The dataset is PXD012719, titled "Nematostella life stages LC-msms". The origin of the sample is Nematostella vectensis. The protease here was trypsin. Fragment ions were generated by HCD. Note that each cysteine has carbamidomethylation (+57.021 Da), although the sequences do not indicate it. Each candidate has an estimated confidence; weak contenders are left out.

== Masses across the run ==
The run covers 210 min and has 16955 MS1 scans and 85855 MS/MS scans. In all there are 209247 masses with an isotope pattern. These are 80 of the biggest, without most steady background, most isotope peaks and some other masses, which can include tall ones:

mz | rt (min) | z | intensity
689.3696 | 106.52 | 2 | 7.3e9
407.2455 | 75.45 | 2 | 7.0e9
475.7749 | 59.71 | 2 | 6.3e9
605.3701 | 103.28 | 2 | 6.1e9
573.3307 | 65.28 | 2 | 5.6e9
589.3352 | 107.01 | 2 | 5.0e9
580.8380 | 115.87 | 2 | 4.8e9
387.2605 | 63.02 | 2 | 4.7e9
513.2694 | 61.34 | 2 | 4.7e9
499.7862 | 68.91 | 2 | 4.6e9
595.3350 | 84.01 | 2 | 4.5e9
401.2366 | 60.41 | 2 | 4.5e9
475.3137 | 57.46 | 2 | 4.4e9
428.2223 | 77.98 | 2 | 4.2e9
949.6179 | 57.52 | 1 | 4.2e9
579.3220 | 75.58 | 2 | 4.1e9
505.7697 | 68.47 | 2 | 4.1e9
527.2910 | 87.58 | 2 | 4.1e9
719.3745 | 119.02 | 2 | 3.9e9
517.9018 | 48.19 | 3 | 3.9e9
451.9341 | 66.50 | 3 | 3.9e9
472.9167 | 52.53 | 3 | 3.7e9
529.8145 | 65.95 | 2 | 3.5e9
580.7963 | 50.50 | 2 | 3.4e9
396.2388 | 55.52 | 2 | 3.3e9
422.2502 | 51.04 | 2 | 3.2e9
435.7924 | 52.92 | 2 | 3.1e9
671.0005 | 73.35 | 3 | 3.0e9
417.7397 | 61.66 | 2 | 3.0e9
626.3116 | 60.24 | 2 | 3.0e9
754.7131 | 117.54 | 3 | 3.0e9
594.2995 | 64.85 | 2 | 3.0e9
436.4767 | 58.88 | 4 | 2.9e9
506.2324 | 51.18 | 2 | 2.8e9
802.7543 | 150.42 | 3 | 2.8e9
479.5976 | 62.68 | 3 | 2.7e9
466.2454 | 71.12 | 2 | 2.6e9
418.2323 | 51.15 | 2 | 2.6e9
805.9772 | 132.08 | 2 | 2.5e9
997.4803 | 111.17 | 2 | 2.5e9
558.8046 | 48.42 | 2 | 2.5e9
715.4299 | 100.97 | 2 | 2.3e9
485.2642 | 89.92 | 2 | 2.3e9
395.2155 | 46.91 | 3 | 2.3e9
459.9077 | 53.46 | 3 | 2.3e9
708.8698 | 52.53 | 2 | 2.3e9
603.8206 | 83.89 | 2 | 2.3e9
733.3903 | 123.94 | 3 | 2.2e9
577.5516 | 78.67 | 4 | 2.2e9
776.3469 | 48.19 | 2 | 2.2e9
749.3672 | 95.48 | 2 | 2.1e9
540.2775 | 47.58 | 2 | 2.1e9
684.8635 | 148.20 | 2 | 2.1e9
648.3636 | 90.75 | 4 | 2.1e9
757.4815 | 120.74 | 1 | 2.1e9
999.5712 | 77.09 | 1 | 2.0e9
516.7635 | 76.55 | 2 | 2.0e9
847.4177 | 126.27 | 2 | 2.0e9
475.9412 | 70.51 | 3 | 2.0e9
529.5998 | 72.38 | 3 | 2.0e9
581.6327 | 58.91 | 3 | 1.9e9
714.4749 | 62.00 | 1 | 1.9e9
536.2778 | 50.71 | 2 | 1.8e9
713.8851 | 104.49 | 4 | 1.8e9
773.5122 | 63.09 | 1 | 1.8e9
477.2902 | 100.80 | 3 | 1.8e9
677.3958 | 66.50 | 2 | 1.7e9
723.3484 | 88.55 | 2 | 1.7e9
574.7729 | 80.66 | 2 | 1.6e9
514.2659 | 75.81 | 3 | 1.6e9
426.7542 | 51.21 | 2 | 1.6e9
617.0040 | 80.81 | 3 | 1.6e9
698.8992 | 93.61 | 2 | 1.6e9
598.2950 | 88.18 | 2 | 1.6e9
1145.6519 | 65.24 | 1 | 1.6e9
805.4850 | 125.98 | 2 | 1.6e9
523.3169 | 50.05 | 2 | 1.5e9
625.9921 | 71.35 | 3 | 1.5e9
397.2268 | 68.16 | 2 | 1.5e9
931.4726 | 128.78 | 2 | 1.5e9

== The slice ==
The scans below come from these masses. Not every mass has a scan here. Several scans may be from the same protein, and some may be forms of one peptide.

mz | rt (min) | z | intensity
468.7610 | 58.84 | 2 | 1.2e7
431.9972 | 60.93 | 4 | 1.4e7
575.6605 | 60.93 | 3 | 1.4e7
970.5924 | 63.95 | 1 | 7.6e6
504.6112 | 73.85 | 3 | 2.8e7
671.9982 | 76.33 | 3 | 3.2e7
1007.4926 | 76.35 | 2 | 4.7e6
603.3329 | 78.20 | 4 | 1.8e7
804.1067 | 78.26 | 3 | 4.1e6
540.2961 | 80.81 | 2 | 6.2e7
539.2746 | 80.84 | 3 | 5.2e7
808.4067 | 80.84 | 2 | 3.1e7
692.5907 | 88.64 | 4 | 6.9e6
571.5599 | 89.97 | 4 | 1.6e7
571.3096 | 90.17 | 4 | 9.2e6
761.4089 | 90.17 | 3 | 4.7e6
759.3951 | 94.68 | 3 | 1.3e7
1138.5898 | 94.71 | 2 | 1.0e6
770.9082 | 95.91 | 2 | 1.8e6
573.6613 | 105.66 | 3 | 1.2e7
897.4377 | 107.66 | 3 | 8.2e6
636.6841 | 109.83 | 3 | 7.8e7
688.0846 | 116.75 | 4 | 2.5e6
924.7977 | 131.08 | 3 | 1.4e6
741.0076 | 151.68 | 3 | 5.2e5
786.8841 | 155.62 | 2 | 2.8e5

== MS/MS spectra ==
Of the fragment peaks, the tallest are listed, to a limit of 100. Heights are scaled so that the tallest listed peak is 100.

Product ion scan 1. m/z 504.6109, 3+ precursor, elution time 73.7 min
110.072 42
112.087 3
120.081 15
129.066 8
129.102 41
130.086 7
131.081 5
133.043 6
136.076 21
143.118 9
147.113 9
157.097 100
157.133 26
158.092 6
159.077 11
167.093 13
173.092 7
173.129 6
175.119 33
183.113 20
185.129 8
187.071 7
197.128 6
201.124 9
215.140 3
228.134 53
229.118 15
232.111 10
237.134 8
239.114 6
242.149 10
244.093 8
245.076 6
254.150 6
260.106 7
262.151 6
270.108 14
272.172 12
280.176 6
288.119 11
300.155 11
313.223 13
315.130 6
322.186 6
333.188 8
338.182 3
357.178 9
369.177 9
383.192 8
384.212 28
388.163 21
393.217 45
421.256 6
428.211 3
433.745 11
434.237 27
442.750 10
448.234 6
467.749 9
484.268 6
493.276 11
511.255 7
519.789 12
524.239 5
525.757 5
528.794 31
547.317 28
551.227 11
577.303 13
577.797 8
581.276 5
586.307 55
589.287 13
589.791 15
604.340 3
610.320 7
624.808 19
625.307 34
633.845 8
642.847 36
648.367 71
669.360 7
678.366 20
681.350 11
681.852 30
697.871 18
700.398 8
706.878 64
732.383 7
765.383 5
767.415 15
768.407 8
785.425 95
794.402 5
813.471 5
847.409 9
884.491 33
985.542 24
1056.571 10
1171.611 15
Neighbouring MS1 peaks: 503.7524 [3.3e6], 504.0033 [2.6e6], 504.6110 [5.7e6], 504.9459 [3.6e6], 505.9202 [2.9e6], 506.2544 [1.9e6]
Peptide matches: unknown

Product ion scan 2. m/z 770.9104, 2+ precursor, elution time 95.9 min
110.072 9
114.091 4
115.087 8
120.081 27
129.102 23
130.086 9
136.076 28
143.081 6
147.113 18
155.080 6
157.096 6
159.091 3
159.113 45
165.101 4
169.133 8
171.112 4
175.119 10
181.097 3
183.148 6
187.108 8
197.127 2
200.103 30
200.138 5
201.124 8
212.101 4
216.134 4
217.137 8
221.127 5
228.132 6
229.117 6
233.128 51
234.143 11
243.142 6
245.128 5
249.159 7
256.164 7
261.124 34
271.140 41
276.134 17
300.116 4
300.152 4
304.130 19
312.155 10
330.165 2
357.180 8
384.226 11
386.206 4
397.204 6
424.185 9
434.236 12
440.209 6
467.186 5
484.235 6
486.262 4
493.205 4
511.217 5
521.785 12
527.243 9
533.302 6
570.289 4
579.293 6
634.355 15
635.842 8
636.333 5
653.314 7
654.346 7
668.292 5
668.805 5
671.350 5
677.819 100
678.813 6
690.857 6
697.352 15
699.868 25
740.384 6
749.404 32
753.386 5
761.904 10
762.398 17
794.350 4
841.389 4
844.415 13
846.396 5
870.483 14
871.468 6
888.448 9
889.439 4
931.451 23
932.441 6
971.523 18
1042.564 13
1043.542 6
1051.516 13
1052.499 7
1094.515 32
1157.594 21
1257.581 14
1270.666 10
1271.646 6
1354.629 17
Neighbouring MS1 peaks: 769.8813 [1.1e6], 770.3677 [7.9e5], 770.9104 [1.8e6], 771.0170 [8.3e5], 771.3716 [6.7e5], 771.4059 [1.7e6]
Peptide matches:
  [+43.0058]-VGALDATVHTVTASR	0.85
What each peak is:
110.072  imm(H)
115.087  a1
143.081  b1
175.119  y1
200.103  b2
243.142  a3
245.128  y2-NH3
271.140  b3
384.226  b4
386.206  y7 2+
434.236  y4
486.262  y9 2+
521.785  y10 2+
533.302  y5
570.289  b6
579.293  y11 2+
634.355  y6
635.842  y12 2+
653.314  b7-H2O
671.350  y13 2+
690.857  y14-H2O 2+
699.868  y14 2+
753.386  y7-H2O
761.904  precursor-H2O 2+
762.398  precursor-NH3 2+
870.483  y8
889.439  b9-H2O
971.523  y9
1042.564  y10
1157.594  y11
1270.666  y12

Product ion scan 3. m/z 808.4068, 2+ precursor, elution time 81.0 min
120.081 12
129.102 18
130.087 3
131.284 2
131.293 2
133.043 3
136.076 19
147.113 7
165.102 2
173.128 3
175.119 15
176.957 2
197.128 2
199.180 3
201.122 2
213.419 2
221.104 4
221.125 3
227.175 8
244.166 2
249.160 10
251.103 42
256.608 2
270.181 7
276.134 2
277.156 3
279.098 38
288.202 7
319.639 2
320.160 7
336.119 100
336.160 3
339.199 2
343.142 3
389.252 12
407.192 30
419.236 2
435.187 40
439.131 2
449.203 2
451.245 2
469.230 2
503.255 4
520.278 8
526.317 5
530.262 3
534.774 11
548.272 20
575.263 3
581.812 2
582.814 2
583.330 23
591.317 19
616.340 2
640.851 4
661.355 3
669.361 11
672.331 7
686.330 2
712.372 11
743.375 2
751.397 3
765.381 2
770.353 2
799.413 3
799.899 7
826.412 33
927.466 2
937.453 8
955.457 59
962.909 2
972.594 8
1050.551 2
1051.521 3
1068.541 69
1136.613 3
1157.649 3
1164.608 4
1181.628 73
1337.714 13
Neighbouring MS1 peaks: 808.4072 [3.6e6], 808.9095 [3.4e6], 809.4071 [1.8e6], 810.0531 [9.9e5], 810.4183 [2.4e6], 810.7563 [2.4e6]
Peptide matches:
  DYGVLLENEGHTLR	0.99
What each peak is:
136.076  imm(Y)
175.119  y1
199.180  int LL-CO
227.175  int LL
251.103  a2
270.181  int GVL
279.098  b2
288.202  y2
320.160  int YGV
336.119  b3
389.252  y3
407.192  a4
435.187  b4
469.230  y8-H2O 2+
520.278  a5
530.262  b5-H2O
534.774  y9 2+
548.272  b5
583.330  y5
591.317  y10 2+
640.851  y11 2+
661.355  b6
669.361  y12 2+
712.372  y6
799.899  precursor-NH3 2+
826.412  y7
937.453  y8-H2O
955.457  y8
1051.521  y9-NH3
1068.541  y9
1164.608  y10-NH3
1181.628  y10
1337.714  y12

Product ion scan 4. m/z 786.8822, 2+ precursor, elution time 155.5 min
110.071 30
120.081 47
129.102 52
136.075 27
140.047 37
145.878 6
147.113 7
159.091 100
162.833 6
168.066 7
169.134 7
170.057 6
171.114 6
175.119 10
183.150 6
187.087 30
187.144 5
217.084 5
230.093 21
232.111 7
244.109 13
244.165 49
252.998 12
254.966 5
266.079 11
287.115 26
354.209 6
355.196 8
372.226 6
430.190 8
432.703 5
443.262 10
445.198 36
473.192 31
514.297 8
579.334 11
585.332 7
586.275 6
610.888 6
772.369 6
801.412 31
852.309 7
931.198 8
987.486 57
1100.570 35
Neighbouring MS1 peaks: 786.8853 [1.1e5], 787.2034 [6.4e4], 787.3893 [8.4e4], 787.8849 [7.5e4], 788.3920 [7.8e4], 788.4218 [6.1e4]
Peptide matches:
  [+43.0058]-WGWLWSEAAAQPK	0.85
What each peak is:
129.102  y1-H2O
147.113  y1
159.091  imm(W)
217.084  int SE
230.093  b1
244.109  int GW
244.165  y2
287.115  b2
355.196  y3-NH3
372.226  y3
443.262  y4
445.198  a3
473.192  b3
514.297  y5
585.332  y6
586.275  b4
772.369  b5
801.412  y8
987.486  y9
1100.570  y10

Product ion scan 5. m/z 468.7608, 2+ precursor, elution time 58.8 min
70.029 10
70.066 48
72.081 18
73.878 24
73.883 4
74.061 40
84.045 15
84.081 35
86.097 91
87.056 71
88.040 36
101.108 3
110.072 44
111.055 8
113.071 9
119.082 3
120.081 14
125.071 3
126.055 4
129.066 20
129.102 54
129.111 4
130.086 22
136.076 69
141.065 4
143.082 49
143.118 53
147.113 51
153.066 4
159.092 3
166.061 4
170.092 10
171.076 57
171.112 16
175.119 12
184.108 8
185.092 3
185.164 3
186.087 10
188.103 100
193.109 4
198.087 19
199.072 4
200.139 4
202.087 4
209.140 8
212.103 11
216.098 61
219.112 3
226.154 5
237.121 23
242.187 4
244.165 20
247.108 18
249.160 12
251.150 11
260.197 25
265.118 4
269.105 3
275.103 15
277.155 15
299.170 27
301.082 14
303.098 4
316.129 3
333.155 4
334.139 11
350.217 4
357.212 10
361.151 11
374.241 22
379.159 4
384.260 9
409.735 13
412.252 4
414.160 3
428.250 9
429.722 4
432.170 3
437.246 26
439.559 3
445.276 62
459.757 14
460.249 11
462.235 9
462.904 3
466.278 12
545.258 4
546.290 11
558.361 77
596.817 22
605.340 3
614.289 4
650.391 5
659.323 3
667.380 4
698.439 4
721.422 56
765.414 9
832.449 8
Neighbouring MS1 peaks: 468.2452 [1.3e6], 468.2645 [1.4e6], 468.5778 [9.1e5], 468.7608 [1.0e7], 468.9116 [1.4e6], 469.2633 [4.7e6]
Peptide matches:
  NTYLANLK	0.99
What each peak is:
74.061  imm(T)
84.081  imm(K-NH3)
86.097  imm(L/I)
87.056  a1
101.108  imm(K)
129.102  y1-H2O
130.086  y1-NH3
136.076  imm(Y)
147.113  y1
186.087  int AN
188.103  a2
198.087  b2-H2O
199.072  b2-NH3
216.098  b2
237.121  int TY-CO
242.187  y2-H2O
247.108  int TY-H2O
249.160  int YL-CO
260.197  y2
265.118  int TY
277.155  int YL
299.170  int LAN
357.212  y3-NH3
361.151  b3-H2O
374.241  y3
379.159  b3
412.252  int LANL
428.250  y4-NH3
445.276  y4
459.757  precursor-H2O 2+
460.249  precursor-NH3 2+
462.235  int YLAN
558.361  y5
721.422  y6

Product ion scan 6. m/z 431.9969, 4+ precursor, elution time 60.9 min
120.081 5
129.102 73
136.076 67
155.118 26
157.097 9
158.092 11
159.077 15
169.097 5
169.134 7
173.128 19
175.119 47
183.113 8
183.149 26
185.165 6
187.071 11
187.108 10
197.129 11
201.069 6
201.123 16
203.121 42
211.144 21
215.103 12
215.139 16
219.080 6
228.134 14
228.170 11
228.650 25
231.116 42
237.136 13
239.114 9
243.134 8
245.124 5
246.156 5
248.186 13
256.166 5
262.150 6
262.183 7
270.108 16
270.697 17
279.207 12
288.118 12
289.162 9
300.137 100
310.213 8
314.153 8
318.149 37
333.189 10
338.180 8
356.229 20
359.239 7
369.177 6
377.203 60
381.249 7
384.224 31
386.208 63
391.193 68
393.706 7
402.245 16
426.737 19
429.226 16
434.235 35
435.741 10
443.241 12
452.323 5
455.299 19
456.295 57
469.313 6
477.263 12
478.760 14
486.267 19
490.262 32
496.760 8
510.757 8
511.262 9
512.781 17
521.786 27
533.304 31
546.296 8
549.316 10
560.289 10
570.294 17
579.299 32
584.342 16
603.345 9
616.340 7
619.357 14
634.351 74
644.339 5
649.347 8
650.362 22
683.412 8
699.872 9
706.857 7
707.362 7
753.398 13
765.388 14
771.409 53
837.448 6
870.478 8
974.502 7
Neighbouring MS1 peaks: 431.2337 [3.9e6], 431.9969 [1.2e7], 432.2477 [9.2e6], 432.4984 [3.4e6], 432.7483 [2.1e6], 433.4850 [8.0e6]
Compared with scan 2, the neutral mass is about 184.15 Da heavier. Recurring here: scan 2's y5, y6, y7 2+, y8, y9 2+, y10 2+, y11 2+ and y14 2+. Shifted by that mass: scan 2's b3 to 455.299 (b5 here).
Peptide matches:
  VKVGALDATVHTVTASR	0.99
What each peak is:
155.118  b3-H2O 2+
158.092  y1-NH3
175.119  y1
211.144  b2-NH3
228.134  int VGA
228.170  b2
245.124  y2-NH3
262.150  y2
270.108  int DAT-H2O
288.118  int DAT
310.213  b3-NH3
333.189  y3
338.180  int TVH
356.229  int KVGA
377.203  y7-H2O 2+
386.208  y7 2+
426.737  y8-H2O 2+
434.235  y4
435.741  y8 2+
455.299  b5
477.263  y9-H2O 2+
486.267  y9 2+
512.781  y10-H2O 2+
521.786  y10 2+
533.304  y5
570.294  y11-H2O 2+
579.299  y11 2+
616.340  y6-H2O
634.351  y6
683.412  b7
699.872  y14 2+
753.398  y7-H2O
771.409  y7
870.478  y8

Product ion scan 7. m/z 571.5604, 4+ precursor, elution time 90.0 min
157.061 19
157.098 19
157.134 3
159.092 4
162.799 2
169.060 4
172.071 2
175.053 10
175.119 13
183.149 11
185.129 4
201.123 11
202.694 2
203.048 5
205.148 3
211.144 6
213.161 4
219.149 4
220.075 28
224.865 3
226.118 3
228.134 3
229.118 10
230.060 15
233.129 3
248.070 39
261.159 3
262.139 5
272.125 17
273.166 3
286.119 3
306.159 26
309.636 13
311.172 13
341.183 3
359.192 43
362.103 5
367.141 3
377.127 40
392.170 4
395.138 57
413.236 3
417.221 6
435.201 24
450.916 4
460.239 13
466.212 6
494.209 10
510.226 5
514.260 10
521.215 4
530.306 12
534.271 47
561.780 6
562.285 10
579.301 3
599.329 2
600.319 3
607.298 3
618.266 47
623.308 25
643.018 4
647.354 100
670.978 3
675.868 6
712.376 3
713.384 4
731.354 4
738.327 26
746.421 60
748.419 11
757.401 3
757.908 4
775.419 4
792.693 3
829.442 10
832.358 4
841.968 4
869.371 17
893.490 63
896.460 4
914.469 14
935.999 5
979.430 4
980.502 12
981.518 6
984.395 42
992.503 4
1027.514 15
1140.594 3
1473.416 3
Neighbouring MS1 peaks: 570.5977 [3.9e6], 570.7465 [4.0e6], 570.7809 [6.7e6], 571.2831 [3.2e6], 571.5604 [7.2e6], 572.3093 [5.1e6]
Peptide matches:
  EGGLGNLKYPLLSDINHQVSK selected as M+1	0.80
What each peak is:
169.060  b2-H2O
413.236  y7 2+
450.916  y12 3+
510.226  b6-H2O
514.260  y9 2+
562.285  y10-NH3 2+
623.308  b7-H2O
675.868  y12 2+
712.376  y6
713.384  y6 isotope
757.401  y13 2+
757.908  y13 2+ isotope
914.469  b9-H2O
1027.514  y9
1140.594  y10

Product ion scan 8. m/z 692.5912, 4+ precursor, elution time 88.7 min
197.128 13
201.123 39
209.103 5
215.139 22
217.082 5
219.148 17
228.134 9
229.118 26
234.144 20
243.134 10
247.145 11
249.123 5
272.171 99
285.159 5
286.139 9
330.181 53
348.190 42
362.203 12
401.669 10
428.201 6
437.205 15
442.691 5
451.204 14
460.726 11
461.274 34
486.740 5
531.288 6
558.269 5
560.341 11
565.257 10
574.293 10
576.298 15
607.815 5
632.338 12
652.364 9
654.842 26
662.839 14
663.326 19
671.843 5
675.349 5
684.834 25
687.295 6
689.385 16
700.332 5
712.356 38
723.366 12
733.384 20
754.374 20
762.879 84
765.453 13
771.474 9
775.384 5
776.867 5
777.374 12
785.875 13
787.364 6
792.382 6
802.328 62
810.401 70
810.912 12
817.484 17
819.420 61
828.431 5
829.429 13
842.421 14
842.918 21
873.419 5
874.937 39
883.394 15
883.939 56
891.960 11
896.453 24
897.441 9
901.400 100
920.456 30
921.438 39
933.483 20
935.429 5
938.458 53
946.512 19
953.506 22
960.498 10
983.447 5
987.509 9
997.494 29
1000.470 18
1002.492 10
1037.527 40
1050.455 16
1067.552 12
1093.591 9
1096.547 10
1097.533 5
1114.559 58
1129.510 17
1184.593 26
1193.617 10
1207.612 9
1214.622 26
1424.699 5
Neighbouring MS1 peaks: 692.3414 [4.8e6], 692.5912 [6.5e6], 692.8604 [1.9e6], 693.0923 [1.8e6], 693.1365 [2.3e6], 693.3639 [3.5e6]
Peptide matches:
  GGSGGNKEDVVELTDTNFEKEVLNSK selected as M+1	0.99
What each peak is:
197.128  int LT-H2O
201.123  int VE-CO
215.139  int LT
217.082  int TD
228.134  int LN
229.118  int VE
234.144  y2
243.134  int EL
330.181  y3-H2O
348.190  y3
401.669  b9 2+
442.691  b10-NH3 2+
451.204  b10 2+
461.274  y4
558.269  b7
560.341  y5
565.257  b12 2+
654.842  y11 2+
663.326  b14-H2O 2+
687.295  b8
689.385  y6
712.356  y12 2+
754.374  y13-NH3 2+
762.879  y13 2+
802.328  b9
810.912  y14-NH3 2+
817.484  y7
819.420  y14 2+
874.937  y15-H2O 2+
883.394  b10-H2O
883.939  y15 2+
901.400  b10
933.483  y16 2+
946.512  y8
983.447  b11-NH3
1000.470  b11
1093.591  y9
1096.547  y19-NH3 2+
1129.510  b12
1207.612  y10

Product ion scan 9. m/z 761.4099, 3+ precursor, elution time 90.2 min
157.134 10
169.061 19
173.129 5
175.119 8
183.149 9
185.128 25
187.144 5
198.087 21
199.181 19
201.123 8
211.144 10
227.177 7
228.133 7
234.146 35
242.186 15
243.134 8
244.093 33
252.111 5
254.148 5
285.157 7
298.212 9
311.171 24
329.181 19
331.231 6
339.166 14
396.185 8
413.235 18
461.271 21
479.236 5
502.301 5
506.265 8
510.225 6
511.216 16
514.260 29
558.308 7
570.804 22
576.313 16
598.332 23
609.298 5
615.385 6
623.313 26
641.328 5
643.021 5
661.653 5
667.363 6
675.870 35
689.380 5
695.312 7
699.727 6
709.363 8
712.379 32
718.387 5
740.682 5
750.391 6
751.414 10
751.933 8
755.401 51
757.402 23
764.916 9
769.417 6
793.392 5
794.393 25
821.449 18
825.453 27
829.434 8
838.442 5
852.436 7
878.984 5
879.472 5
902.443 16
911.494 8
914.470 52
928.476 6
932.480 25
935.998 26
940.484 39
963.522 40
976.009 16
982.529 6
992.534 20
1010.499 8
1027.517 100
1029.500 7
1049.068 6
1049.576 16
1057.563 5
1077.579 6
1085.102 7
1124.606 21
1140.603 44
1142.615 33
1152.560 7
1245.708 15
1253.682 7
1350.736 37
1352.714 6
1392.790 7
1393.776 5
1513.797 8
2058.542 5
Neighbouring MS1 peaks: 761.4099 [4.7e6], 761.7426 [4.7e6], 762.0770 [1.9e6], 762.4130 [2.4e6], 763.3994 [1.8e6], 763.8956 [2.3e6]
Peptide matches:
  EGGLGNLKYPLLSDINHQVSK	0.99
What each peak is:
169.061  b2-H2O
173.129  int LS-CO
183.149  int PL-CO
199.181  int LL-CO
201.123  int LS
211.144  int PL
227.177  int LL
228.133  int NL
234.146  y2
242.186  int LK
244.093  b3
252.111  int NH
285.157  int LGN
339.166  b4-H2O
396.185  b5-H2O
413.235  y7 2+
461.271  y4
479.236  int NHQV
502.301  int LKYP
506.265  b10-H2O 2+
510.225  b6-H2O
511.216  b6-NH3
514.260  y9 2+
570.804  y10 2+
598.332  y5
623.313  b7-H2O
641.328  b7
667.363  y12-NH3 2+
675.870  y12 2+
712.379  y6
751.414  b8-H2O
755.401  precursor-H2O 3+
757.402  y13 2+
769.417  b8
821.449  y14 2+
825.453  y7
914.470  b9-H2O
932.480  b9
940.484  y8
963.522  y17 2+
1010.499  y9-NH3
1027.517  y9
1124.606  b11-H2O
1140.603  y10
1142.615  b11
1253.682  y11
1350.736  y12
1513.797  y13

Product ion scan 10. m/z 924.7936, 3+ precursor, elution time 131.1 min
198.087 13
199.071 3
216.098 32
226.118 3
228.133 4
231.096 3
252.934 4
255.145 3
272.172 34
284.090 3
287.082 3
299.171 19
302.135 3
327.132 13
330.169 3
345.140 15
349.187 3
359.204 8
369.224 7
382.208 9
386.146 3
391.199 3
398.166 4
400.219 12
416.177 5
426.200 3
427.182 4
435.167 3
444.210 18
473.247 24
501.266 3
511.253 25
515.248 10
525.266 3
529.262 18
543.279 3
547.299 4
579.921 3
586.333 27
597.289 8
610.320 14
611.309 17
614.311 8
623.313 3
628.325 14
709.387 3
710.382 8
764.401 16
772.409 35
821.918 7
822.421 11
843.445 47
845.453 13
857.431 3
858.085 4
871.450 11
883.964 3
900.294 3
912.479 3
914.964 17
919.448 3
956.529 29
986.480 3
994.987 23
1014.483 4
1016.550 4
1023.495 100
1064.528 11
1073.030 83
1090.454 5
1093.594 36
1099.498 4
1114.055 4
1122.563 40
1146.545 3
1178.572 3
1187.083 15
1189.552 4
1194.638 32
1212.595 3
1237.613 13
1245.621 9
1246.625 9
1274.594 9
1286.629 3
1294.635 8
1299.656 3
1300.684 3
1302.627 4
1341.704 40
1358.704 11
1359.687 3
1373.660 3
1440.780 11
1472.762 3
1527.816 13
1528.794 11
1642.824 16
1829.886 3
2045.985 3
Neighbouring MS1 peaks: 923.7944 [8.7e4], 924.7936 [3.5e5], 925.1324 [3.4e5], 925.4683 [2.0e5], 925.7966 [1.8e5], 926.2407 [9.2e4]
Peptide matches:
  AINTEVVGCSVDSVFTHLAWINSPR	0.99
What each peak is:
198.087  int NT-H2O
216.098  int NT
228.133  int IN
231.096  int TE
255.145  y2-NH3
272.172  y2
299.171  b3
302.135  int SVD
327.132  int NTE-H2O
345.140  int NTE
359.204  y3
382.208  b4-H2O
400.219  b4
444.210  int NTEV
473.247  y4
501.266  a5
511.253  b5-H2O
529.262  b5
547.299  y9 2+
586.333  y5
610.320  b6-H2O
611.309  b6-NH3
628.325  b6
709.387  b7-H2O
764.401  y13 2+
772.409  y6
821.918  y14 2+
822.421  y14 2+ isotope
843.445  y7
871.450  y15 2+
914.964  y16 2+
956.529  y8
986.480  y17-NH3 2+
994.987  y17 2+
1014.483  y18-H2O 2+
1023.495  y18 2+
1064.528  y19-NH3 2+
1073.030  y19 2+
1093.594  y9
1114.055  y20-NH3 2+
1122.563  y20 2+
1178.572  y21-NH3 2+
1187.083  y21 2+
1194.638  y10
1237.613  y22 2+
1294.635  y23 2+
1341.704  y11
1440.780  y12
1527.816  y13
1642.824  y14
2045.985  y18

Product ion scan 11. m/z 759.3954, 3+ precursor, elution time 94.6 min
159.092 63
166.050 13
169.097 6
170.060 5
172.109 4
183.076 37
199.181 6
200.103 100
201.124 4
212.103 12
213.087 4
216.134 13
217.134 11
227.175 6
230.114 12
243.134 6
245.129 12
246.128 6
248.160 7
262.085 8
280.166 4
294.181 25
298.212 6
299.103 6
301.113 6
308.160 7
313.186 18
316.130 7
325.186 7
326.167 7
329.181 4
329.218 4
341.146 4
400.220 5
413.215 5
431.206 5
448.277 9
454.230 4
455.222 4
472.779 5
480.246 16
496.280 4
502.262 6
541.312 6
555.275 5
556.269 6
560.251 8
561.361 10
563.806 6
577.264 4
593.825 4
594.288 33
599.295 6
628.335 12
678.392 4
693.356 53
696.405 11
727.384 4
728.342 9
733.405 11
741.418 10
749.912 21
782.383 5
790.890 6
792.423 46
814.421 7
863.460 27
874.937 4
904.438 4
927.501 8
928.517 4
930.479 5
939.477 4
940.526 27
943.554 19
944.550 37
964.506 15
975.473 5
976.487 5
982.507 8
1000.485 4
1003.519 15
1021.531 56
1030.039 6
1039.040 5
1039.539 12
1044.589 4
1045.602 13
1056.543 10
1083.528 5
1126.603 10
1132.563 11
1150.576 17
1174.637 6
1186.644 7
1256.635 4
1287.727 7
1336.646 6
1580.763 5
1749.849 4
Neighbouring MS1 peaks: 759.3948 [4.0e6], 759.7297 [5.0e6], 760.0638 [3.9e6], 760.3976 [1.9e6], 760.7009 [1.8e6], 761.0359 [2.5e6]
Peptide matches:
  AQISKPAPFWEGTAVVNGEFK	0.99
What each peak is:
159.092  imm(W)
169.097  int PA
172.109  a2
183.076  b2-NH3
200.103  b2
201.124  int IS
212.103  int GTA-H2O
216.134  int SK
217.134  int PF-CO
230.114  int GTA
245.129  int PF
294.181  y2
301.113  int NGE
313.186  b3
316.130  int WE
329.181  int QIS
329.218  int ISK
400.220  b4
413.215  int PAPF
431.206  int PFW
480.246  y4
502.262  y10-H2O 2+
560.251  int PFWE
563.806  b10 2+
577.264  y5-NH3
594.288  y5
599.295  int PAPFW
678.392  b7-H2O
693.356  y6
696.405  b7
728.342  int PAPFWE
782.383  y14-NH3 2+
790.890  y14 2+
792.423  y7
863.460  y8
874.937  y16 2+
930.479  y17-NH3 2+
940.526  b9
964.506  y9
982.507  y18 2+
1003.519  y10-H2O
1021.531  y10
1030.039  y19-H2O 2+
1039.040  y19 2+
1039.539  y19 2+ isotope
1126.603  b10
1132.563  y11-H2O
1150.576  y11
1336.646  y12
1580.763  y14

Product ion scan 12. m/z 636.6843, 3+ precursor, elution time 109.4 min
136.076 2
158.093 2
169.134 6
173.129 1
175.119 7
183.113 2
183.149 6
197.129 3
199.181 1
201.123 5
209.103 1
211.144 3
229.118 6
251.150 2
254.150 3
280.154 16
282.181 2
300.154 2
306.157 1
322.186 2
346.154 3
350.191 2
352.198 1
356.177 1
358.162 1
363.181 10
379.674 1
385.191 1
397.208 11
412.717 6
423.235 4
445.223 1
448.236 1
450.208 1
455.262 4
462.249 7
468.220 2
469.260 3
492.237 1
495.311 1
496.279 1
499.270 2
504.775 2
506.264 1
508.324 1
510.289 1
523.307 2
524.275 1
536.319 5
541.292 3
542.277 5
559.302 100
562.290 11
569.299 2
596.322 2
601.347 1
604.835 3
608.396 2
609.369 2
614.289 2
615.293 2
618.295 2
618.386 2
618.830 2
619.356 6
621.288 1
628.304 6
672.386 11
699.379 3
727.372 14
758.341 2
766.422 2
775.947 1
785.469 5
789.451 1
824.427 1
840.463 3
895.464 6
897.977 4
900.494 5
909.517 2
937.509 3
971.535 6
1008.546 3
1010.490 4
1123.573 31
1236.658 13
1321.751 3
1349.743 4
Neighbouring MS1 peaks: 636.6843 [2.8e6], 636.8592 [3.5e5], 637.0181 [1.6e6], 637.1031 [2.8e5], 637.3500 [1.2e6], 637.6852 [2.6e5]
Peptide matches:
  IDENRVPIADLIPVGMR	0.75
What each peak is:
158.093  y1-NH3
169.134  int VP-CO
175.119  y1
183.149  int PI-CO
197.129  int VP
201.123  a2
211.144  int PI
229.118  b2
254.150  int PVG
280.154  y5 2+
282.181  int PIA
300.154  int IAD
306.157  y2
346.154  y3-NH3
358.162  b3
363.181  y3
385.191  int PVGM
397.208  int PIAD
412.717  b7 2+
445.223  y4-NH3
462.249  y4
469.260  b8 2+
504.775  b9 2+
510.289  int PIADL
542.277  y5-NH3
559.302  y5
562.290  b10 2+
618.830  b11 2+
628.304  b5
672.386  y6
699.379  a6
727.372  b6
775.947  y14 2+
785.469  y7
824.427  b7
840.463  y15 2+
897.977  y16 2+
900.494  y8
909.517  a8
937.509  b8
971.535  y9
1008.546  b9
1123.573  b10
1236.658  b11
1321.751  a12
1349.743  b12

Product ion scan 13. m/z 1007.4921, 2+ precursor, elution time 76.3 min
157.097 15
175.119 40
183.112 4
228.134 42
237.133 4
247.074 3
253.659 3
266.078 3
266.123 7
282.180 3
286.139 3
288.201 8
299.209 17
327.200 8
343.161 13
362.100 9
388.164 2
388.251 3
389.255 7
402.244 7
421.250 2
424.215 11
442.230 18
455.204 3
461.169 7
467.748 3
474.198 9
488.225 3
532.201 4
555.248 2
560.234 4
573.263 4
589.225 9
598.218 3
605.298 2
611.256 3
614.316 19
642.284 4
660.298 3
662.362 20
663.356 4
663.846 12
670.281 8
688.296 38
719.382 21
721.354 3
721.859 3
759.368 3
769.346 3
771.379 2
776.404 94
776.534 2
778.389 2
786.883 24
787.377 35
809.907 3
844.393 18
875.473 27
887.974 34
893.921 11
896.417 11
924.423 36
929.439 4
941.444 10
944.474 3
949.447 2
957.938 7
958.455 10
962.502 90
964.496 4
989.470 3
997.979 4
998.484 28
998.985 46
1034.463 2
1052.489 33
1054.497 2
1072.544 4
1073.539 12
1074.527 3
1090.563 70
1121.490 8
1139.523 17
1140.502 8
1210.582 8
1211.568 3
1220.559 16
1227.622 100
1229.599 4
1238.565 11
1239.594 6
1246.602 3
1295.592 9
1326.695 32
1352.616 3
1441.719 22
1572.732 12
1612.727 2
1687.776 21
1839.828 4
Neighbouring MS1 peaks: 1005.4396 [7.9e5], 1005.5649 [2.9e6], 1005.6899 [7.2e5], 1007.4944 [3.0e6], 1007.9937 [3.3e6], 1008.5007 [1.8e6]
Peptide matches:
  VGAVDMDVHQSVGGPYNIR	0.99
What each peak is:
157.097  b2
175.119  y1
228.134  b3
237.133  int VH
247.074  int DM
266.123  int HQ
286.139  int AVD
288.201  y2
299.209  a4
327.200  b4
343.161  int GAVD
362.100  int DMD
402.244  y3
424.215  b5-H2O
442.230  b5
461.169  int VDMD
573.263  b6
605.298  y11-H2O 2+
614.316  y11 2+
660.298  a7
662.362  y5
663.846  y12 2+
670.281  b7-H2O
688.296  b7
719.382  y6
721.354  y13 2+
721.859  y13 2+ isotope
759.368  y7-NH3
769.346  b8-H2O
776.404  y7
786.883  y14 2+
787.377  b8
844.393  y15 2+
875.473  y8
893.921  y16 2+
924.423  b9
929.439  y17 2+
949.447  y18-NH3 2+
962.502  y9
998.484  precursor-H2O 2+
998.985  precursor-NH3 2+
1034.463  b10-H2O
1052.489  b10
1072.544  y10-H2O
1073.539  y10-NH3
1090.563  y10
1121.490  b11-H2O
1139.523  b11
1210.582  y11-NH3
1220.559  b12-H2O
1227.622  y11
1238.565  b12
1295.592  b13
1326.695  y12
1352.616  b14
1441.719  y13
1572.732  y14
1612.727  b16
1687.776  y15

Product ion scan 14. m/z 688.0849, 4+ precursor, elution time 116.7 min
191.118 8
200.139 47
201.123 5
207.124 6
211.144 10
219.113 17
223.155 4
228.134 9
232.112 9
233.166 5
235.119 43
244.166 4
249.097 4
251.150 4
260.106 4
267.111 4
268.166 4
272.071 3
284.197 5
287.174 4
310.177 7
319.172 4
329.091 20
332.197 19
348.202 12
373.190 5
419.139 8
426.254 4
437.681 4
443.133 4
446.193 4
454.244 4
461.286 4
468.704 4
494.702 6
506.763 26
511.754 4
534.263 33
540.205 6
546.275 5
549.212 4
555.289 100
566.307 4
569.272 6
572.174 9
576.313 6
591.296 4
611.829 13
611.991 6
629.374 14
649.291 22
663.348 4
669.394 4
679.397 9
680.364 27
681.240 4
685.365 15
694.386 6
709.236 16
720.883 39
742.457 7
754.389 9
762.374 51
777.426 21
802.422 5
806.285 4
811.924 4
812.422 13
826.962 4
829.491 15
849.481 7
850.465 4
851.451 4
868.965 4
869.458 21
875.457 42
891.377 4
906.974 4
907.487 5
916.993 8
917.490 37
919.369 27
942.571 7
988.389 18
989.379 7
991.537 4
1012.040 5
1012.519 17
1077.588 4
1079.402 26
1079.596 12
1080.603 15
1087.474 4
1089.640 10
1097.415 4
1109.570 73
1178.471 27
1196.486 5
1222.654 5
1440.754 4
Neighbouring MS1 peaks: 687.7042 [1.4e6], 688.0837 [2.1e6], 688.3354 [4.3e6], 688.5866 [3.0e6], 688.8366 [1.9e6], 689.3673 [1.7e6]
Peptide matches:
  EGCNEHPICVIAFLPHILDSGASGR	0.99
What each peak is:
191.118  int AF-CO
207.124  int HP-CO
211.144  int PI
219.113  int AF
223.155  int HI-CO
232.112  int CV-CO
235.119  int HP
249.097  int EH-H2O
251.150  int HI
260.106  int CV
267.111  int EH
284.197  int VIA
319.172  y3
329.091  b3-H2O
332.197  int IAF
348.202  int HPI
373.190  int ICV
443.133  b4-H2O
461.286  int LPHI
506.763  y10 2+
534.263  y6
540.205  b9-H2O 2+
549.212  b9 2+
555.289  y11 2+
572.174  b5-H2O
576.313  int PHILD
611.829  y12 2+
649.291  y7
663.348  int PHILDS
685.365  y13 2+
709.236  b6-H2O
720.883  y14 2+
762.374  y8
777.426  y15 2+
806.285  b7-H2O
826.962  y16 2+
875.457  y9
906.974  y17 2+
919.369  b8-H2O
1012.040  y19 2+
1012.519  y10
1079.402  b9-H2O
1097.415  b9
1109.570  y11
1178.471  b10-H2O
1196.486  b10
1222.654  y12
1440.754  y14

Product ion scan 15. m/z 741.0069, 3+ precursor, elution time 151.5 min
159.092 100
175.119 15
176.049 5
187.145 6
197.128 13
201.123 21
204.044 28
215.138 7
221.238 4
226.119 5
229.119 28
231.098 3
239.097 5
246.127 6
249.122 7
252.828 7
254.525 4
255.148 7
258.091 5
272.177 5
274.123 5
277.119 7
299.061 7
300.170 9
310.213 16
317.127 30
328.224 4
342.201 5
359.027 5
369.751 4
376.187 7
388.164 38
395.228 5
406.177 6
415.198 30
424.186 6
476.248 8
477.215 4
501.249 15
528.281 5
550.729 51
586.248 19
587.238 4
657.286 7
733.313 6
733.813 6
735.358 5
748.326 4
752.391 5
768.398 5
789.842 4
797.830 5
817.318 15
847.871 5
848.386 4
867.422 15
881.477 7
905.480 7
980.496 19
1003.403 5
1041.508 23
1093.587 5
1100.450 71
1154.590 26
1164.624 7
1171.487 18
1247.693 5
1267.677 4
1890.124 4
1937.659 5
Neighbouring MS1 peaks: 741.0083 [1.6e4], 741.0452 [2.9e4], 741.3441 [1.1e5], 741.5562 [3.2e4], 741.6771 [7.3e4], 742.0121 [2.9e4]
Peptide matches:
  DLWLVEFFAPWCGHCQR	0.99
What each peak is:
159.092  imm(W)
175.119  y1
201.123  a2
229.119  b2
249.122  int EF-CO
272.177  int LW-CO
277.119  int EF
300.170  int LW
342.201  int LVE
376.187  int VEF
406.177  int EFF-H2O
415.198  b3
424.186  int EFF
528.281  b4
550.729  y8 2+
586.248  y9 2+
657.286  y5
733.313  y11 2+
733.813  y11 2+ isotope
797.830  y12 2+
817.318  y6
1003.403  y7
1100.450  y8
1171.487  y9

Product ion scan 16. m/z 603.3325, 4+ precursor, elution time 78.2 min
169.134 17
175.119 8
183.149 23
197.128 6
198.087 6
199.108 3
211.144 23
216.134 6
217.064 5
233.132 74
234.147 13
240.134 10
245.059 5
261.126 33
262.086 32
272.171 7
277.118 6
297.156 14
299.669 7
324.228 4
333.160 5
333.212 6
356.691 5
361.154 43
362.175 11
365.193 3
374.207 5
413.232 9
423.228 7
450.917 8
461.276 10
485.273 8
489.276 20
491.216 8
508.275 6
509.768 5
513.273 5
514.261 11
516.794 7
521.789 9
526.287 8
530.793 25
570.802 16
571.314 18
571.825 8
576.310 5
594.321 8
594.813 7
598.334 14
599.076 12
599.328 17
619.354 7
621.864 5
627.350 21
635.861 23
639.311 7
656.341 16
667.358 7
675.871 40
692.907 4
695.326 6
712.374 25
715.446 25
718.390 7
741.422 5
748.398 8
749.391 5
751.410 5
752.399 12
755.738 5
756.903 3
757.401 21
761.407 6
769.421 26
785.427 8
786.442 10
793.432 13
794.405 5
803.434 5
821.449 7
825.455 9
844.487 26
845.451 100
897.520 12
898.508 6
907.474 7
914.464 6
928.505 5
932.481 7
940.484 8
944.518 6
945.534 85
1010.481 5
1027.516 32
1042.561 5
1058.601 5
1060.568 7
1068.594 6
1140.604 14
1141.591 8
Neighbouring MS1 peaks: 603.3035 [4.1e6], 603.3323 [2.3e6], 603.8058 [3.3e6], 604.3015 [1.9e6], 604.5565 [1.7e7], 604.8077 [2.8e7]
Compared with scan 9, the neutral mass is about 128.09 Da heavier. Recurring here: scan 9's y8, y9, y9 2+, y10, y10 2+, y12 2+, y13 2+ and y14 2+. Moved by the same mass: that scan's b7 to 769.421 (b8 here), b8 to 897.520 (b9 here), b9 to 1060.568 (b10 here).
Peptide matches:
  KEGGLGNLKYPLLSDINHQVSK	0.99
What each peak is:
183.149  int PL-CO
211.144  int PL
216.134  y2-H2O
234.147  y2
240.134  b2-H2O
297.156  b3-H2O
299.669  y5 2+
324.228  int PLL
333.212  y3
356.691  y6 2+
365.193  int INH
374.207  int YPL
413.232  y7 2+
450.917  y12 3+
461.276  y4
485.273  b5
514.261  y9 2+
521.789  b10-H2O 2+
526.287  int PLLSD
530.793  b10 2+
570.802  y10 2+
598.334  y5
599.076  precursor-NH3 4+
599.328  precursor-NH3 4+ isotope
627.350  y11 2+
635.861  b12 2+
639.311  b7-NH3
656.341  b7
667.358  y12-NH3 2+
675.871  y12 2+
712.374  y6
718.390  y20 3+
741.422  a8
748.398  y13-H2O 2+
751.410  b8-H2O
752.399  b8-NH3
757.401  y13 2+
761.407  y21 3+
769.421  b8
793.432  b15 2+
821.449  y14 2+
825.455  y7
897.520  b9
940.484  y8
1010.481  y9-NH3
1027.516  y9
1042.561  b10-H2O
1060.568  b10
1140.604  y10

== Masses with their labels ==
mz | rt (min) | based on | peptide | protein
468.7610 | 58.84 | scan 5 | NTYLANLK | protein disulfide-isomerase (A7SGL1)
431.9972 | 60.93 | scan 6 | VKVGALDATVHTVTASR | protein disulfide-isomerase (A7SGL1)
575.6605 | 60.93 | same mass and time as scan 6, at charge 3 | VKVGALDATVHTVTASR | protein disulfide-isomerase (A7SGL1)
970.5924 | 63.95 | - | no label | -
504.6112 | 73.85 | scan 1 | no label | -
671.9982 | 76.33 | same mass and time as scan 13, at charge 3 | VGAVDMDVHQSVGGPYNIR | protein disulfide-isomerase (A7SGL1)
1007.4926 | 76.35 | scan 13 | VGAVDMDVHQSVGGPYNIR | protein disulfide-isomerase (A7SGL1)
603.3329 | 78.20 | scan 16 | KEGGLGNLKYPLLSDINHQVSK | thioredoxin-dependent peroxiredoxin (A7SC77)
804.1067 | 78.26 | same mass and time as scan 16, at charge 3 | KEGGLGNLKYPLLSDINHQVSK | thioredoxin-dependent peroxiredoxin (A7SC77)
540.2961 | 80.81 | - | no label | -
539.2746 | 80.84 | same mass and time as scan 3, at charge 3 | DYGVLLENEGHTLR | thioredoxin-dependent peroxiredoxin (A7SC77)
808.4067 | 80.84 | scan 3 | DYGVLLENEGHTLR | thioredoxin-dependent peroxiredoxin (A7SC77)
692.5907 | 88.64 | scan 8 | GGSGGNKEDVVELTDTNFEKEVLNSK selected as M+1 | protein disulfide-isomerase (A7SGL1)
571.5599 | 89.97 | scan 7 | EGGLGNLKYPLLSDINHQVSK selected as M+1 (uncertain) | thioredoxin-dependent peroxiredoxin (A7SC77), if the peptide is right
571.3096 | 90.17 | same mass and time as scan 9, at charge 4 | EGGLGNLKYPLLSDINHQVSK | thioredoxin-dependent peroxiredoxin (A7SC77)
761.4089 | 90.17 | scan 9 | EGGLGNLKYPLLSDINHQVSK | thioredoxin-dependent peroxiredoxin (A7SC77)
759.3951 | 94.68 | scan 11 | AQISKPAPFWEGTAVVNGEFK | thioredoxin-dependent peroxiredoxin (A7SC77)
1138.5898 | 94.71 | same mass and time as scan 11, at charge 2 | AQISKPAPFWEGTAVVNGEFK | thioredoxin-dependent peroxiredoxin (A7SC77)
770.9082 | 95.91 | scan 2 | [+43.0058]-VGALDATVHTVTASR | protein disulfide-isomerase (A7SGL1)
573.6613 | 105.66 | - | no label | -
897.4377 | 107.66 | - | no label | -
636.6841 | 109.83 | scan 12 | IDENRVPIADLIPVGMR (uncertain) | -
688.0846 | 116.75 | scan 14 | EGCNEHPICVIAFLPHILDSGASGR | protein disulfide-isomerase (A7SGL1)
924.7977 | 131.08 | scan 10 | AINTEVVGCSVDSVFTHLAWINSPR | thioredoxin-dependent peroxiredoxin (A7SC77)
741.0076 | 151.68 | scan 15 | DLWLVEFFAPWCGHCQR | protein disulfide-isomerase (A7SGL1)
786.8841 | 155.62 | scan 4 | [+43.0058]-WGWLWSEAAAQPK | protein disulfide-isomerase (A7SGL1)

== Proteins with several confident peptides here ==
- Scans 2, 4, 5, 6, 8, 13, 14 and 15: 8 peptides of protein disulfide-isomerase (NEMVEDRAFT_v1g117546, A7SGL1). These scans cover residues 65-83, 141-183, 199-215, 277-309 and 320-332 of its 431 residues.
- Scans 3, 9, 10, 11 and 16: 5 peptides of thioredoxin-dependent peroxiredoxin (NEMVEDRAFT_v1g188090, A7SC77). These scans cover residues 54-74 and 115-175 of its 251 residues. Scan 7 may belong here too.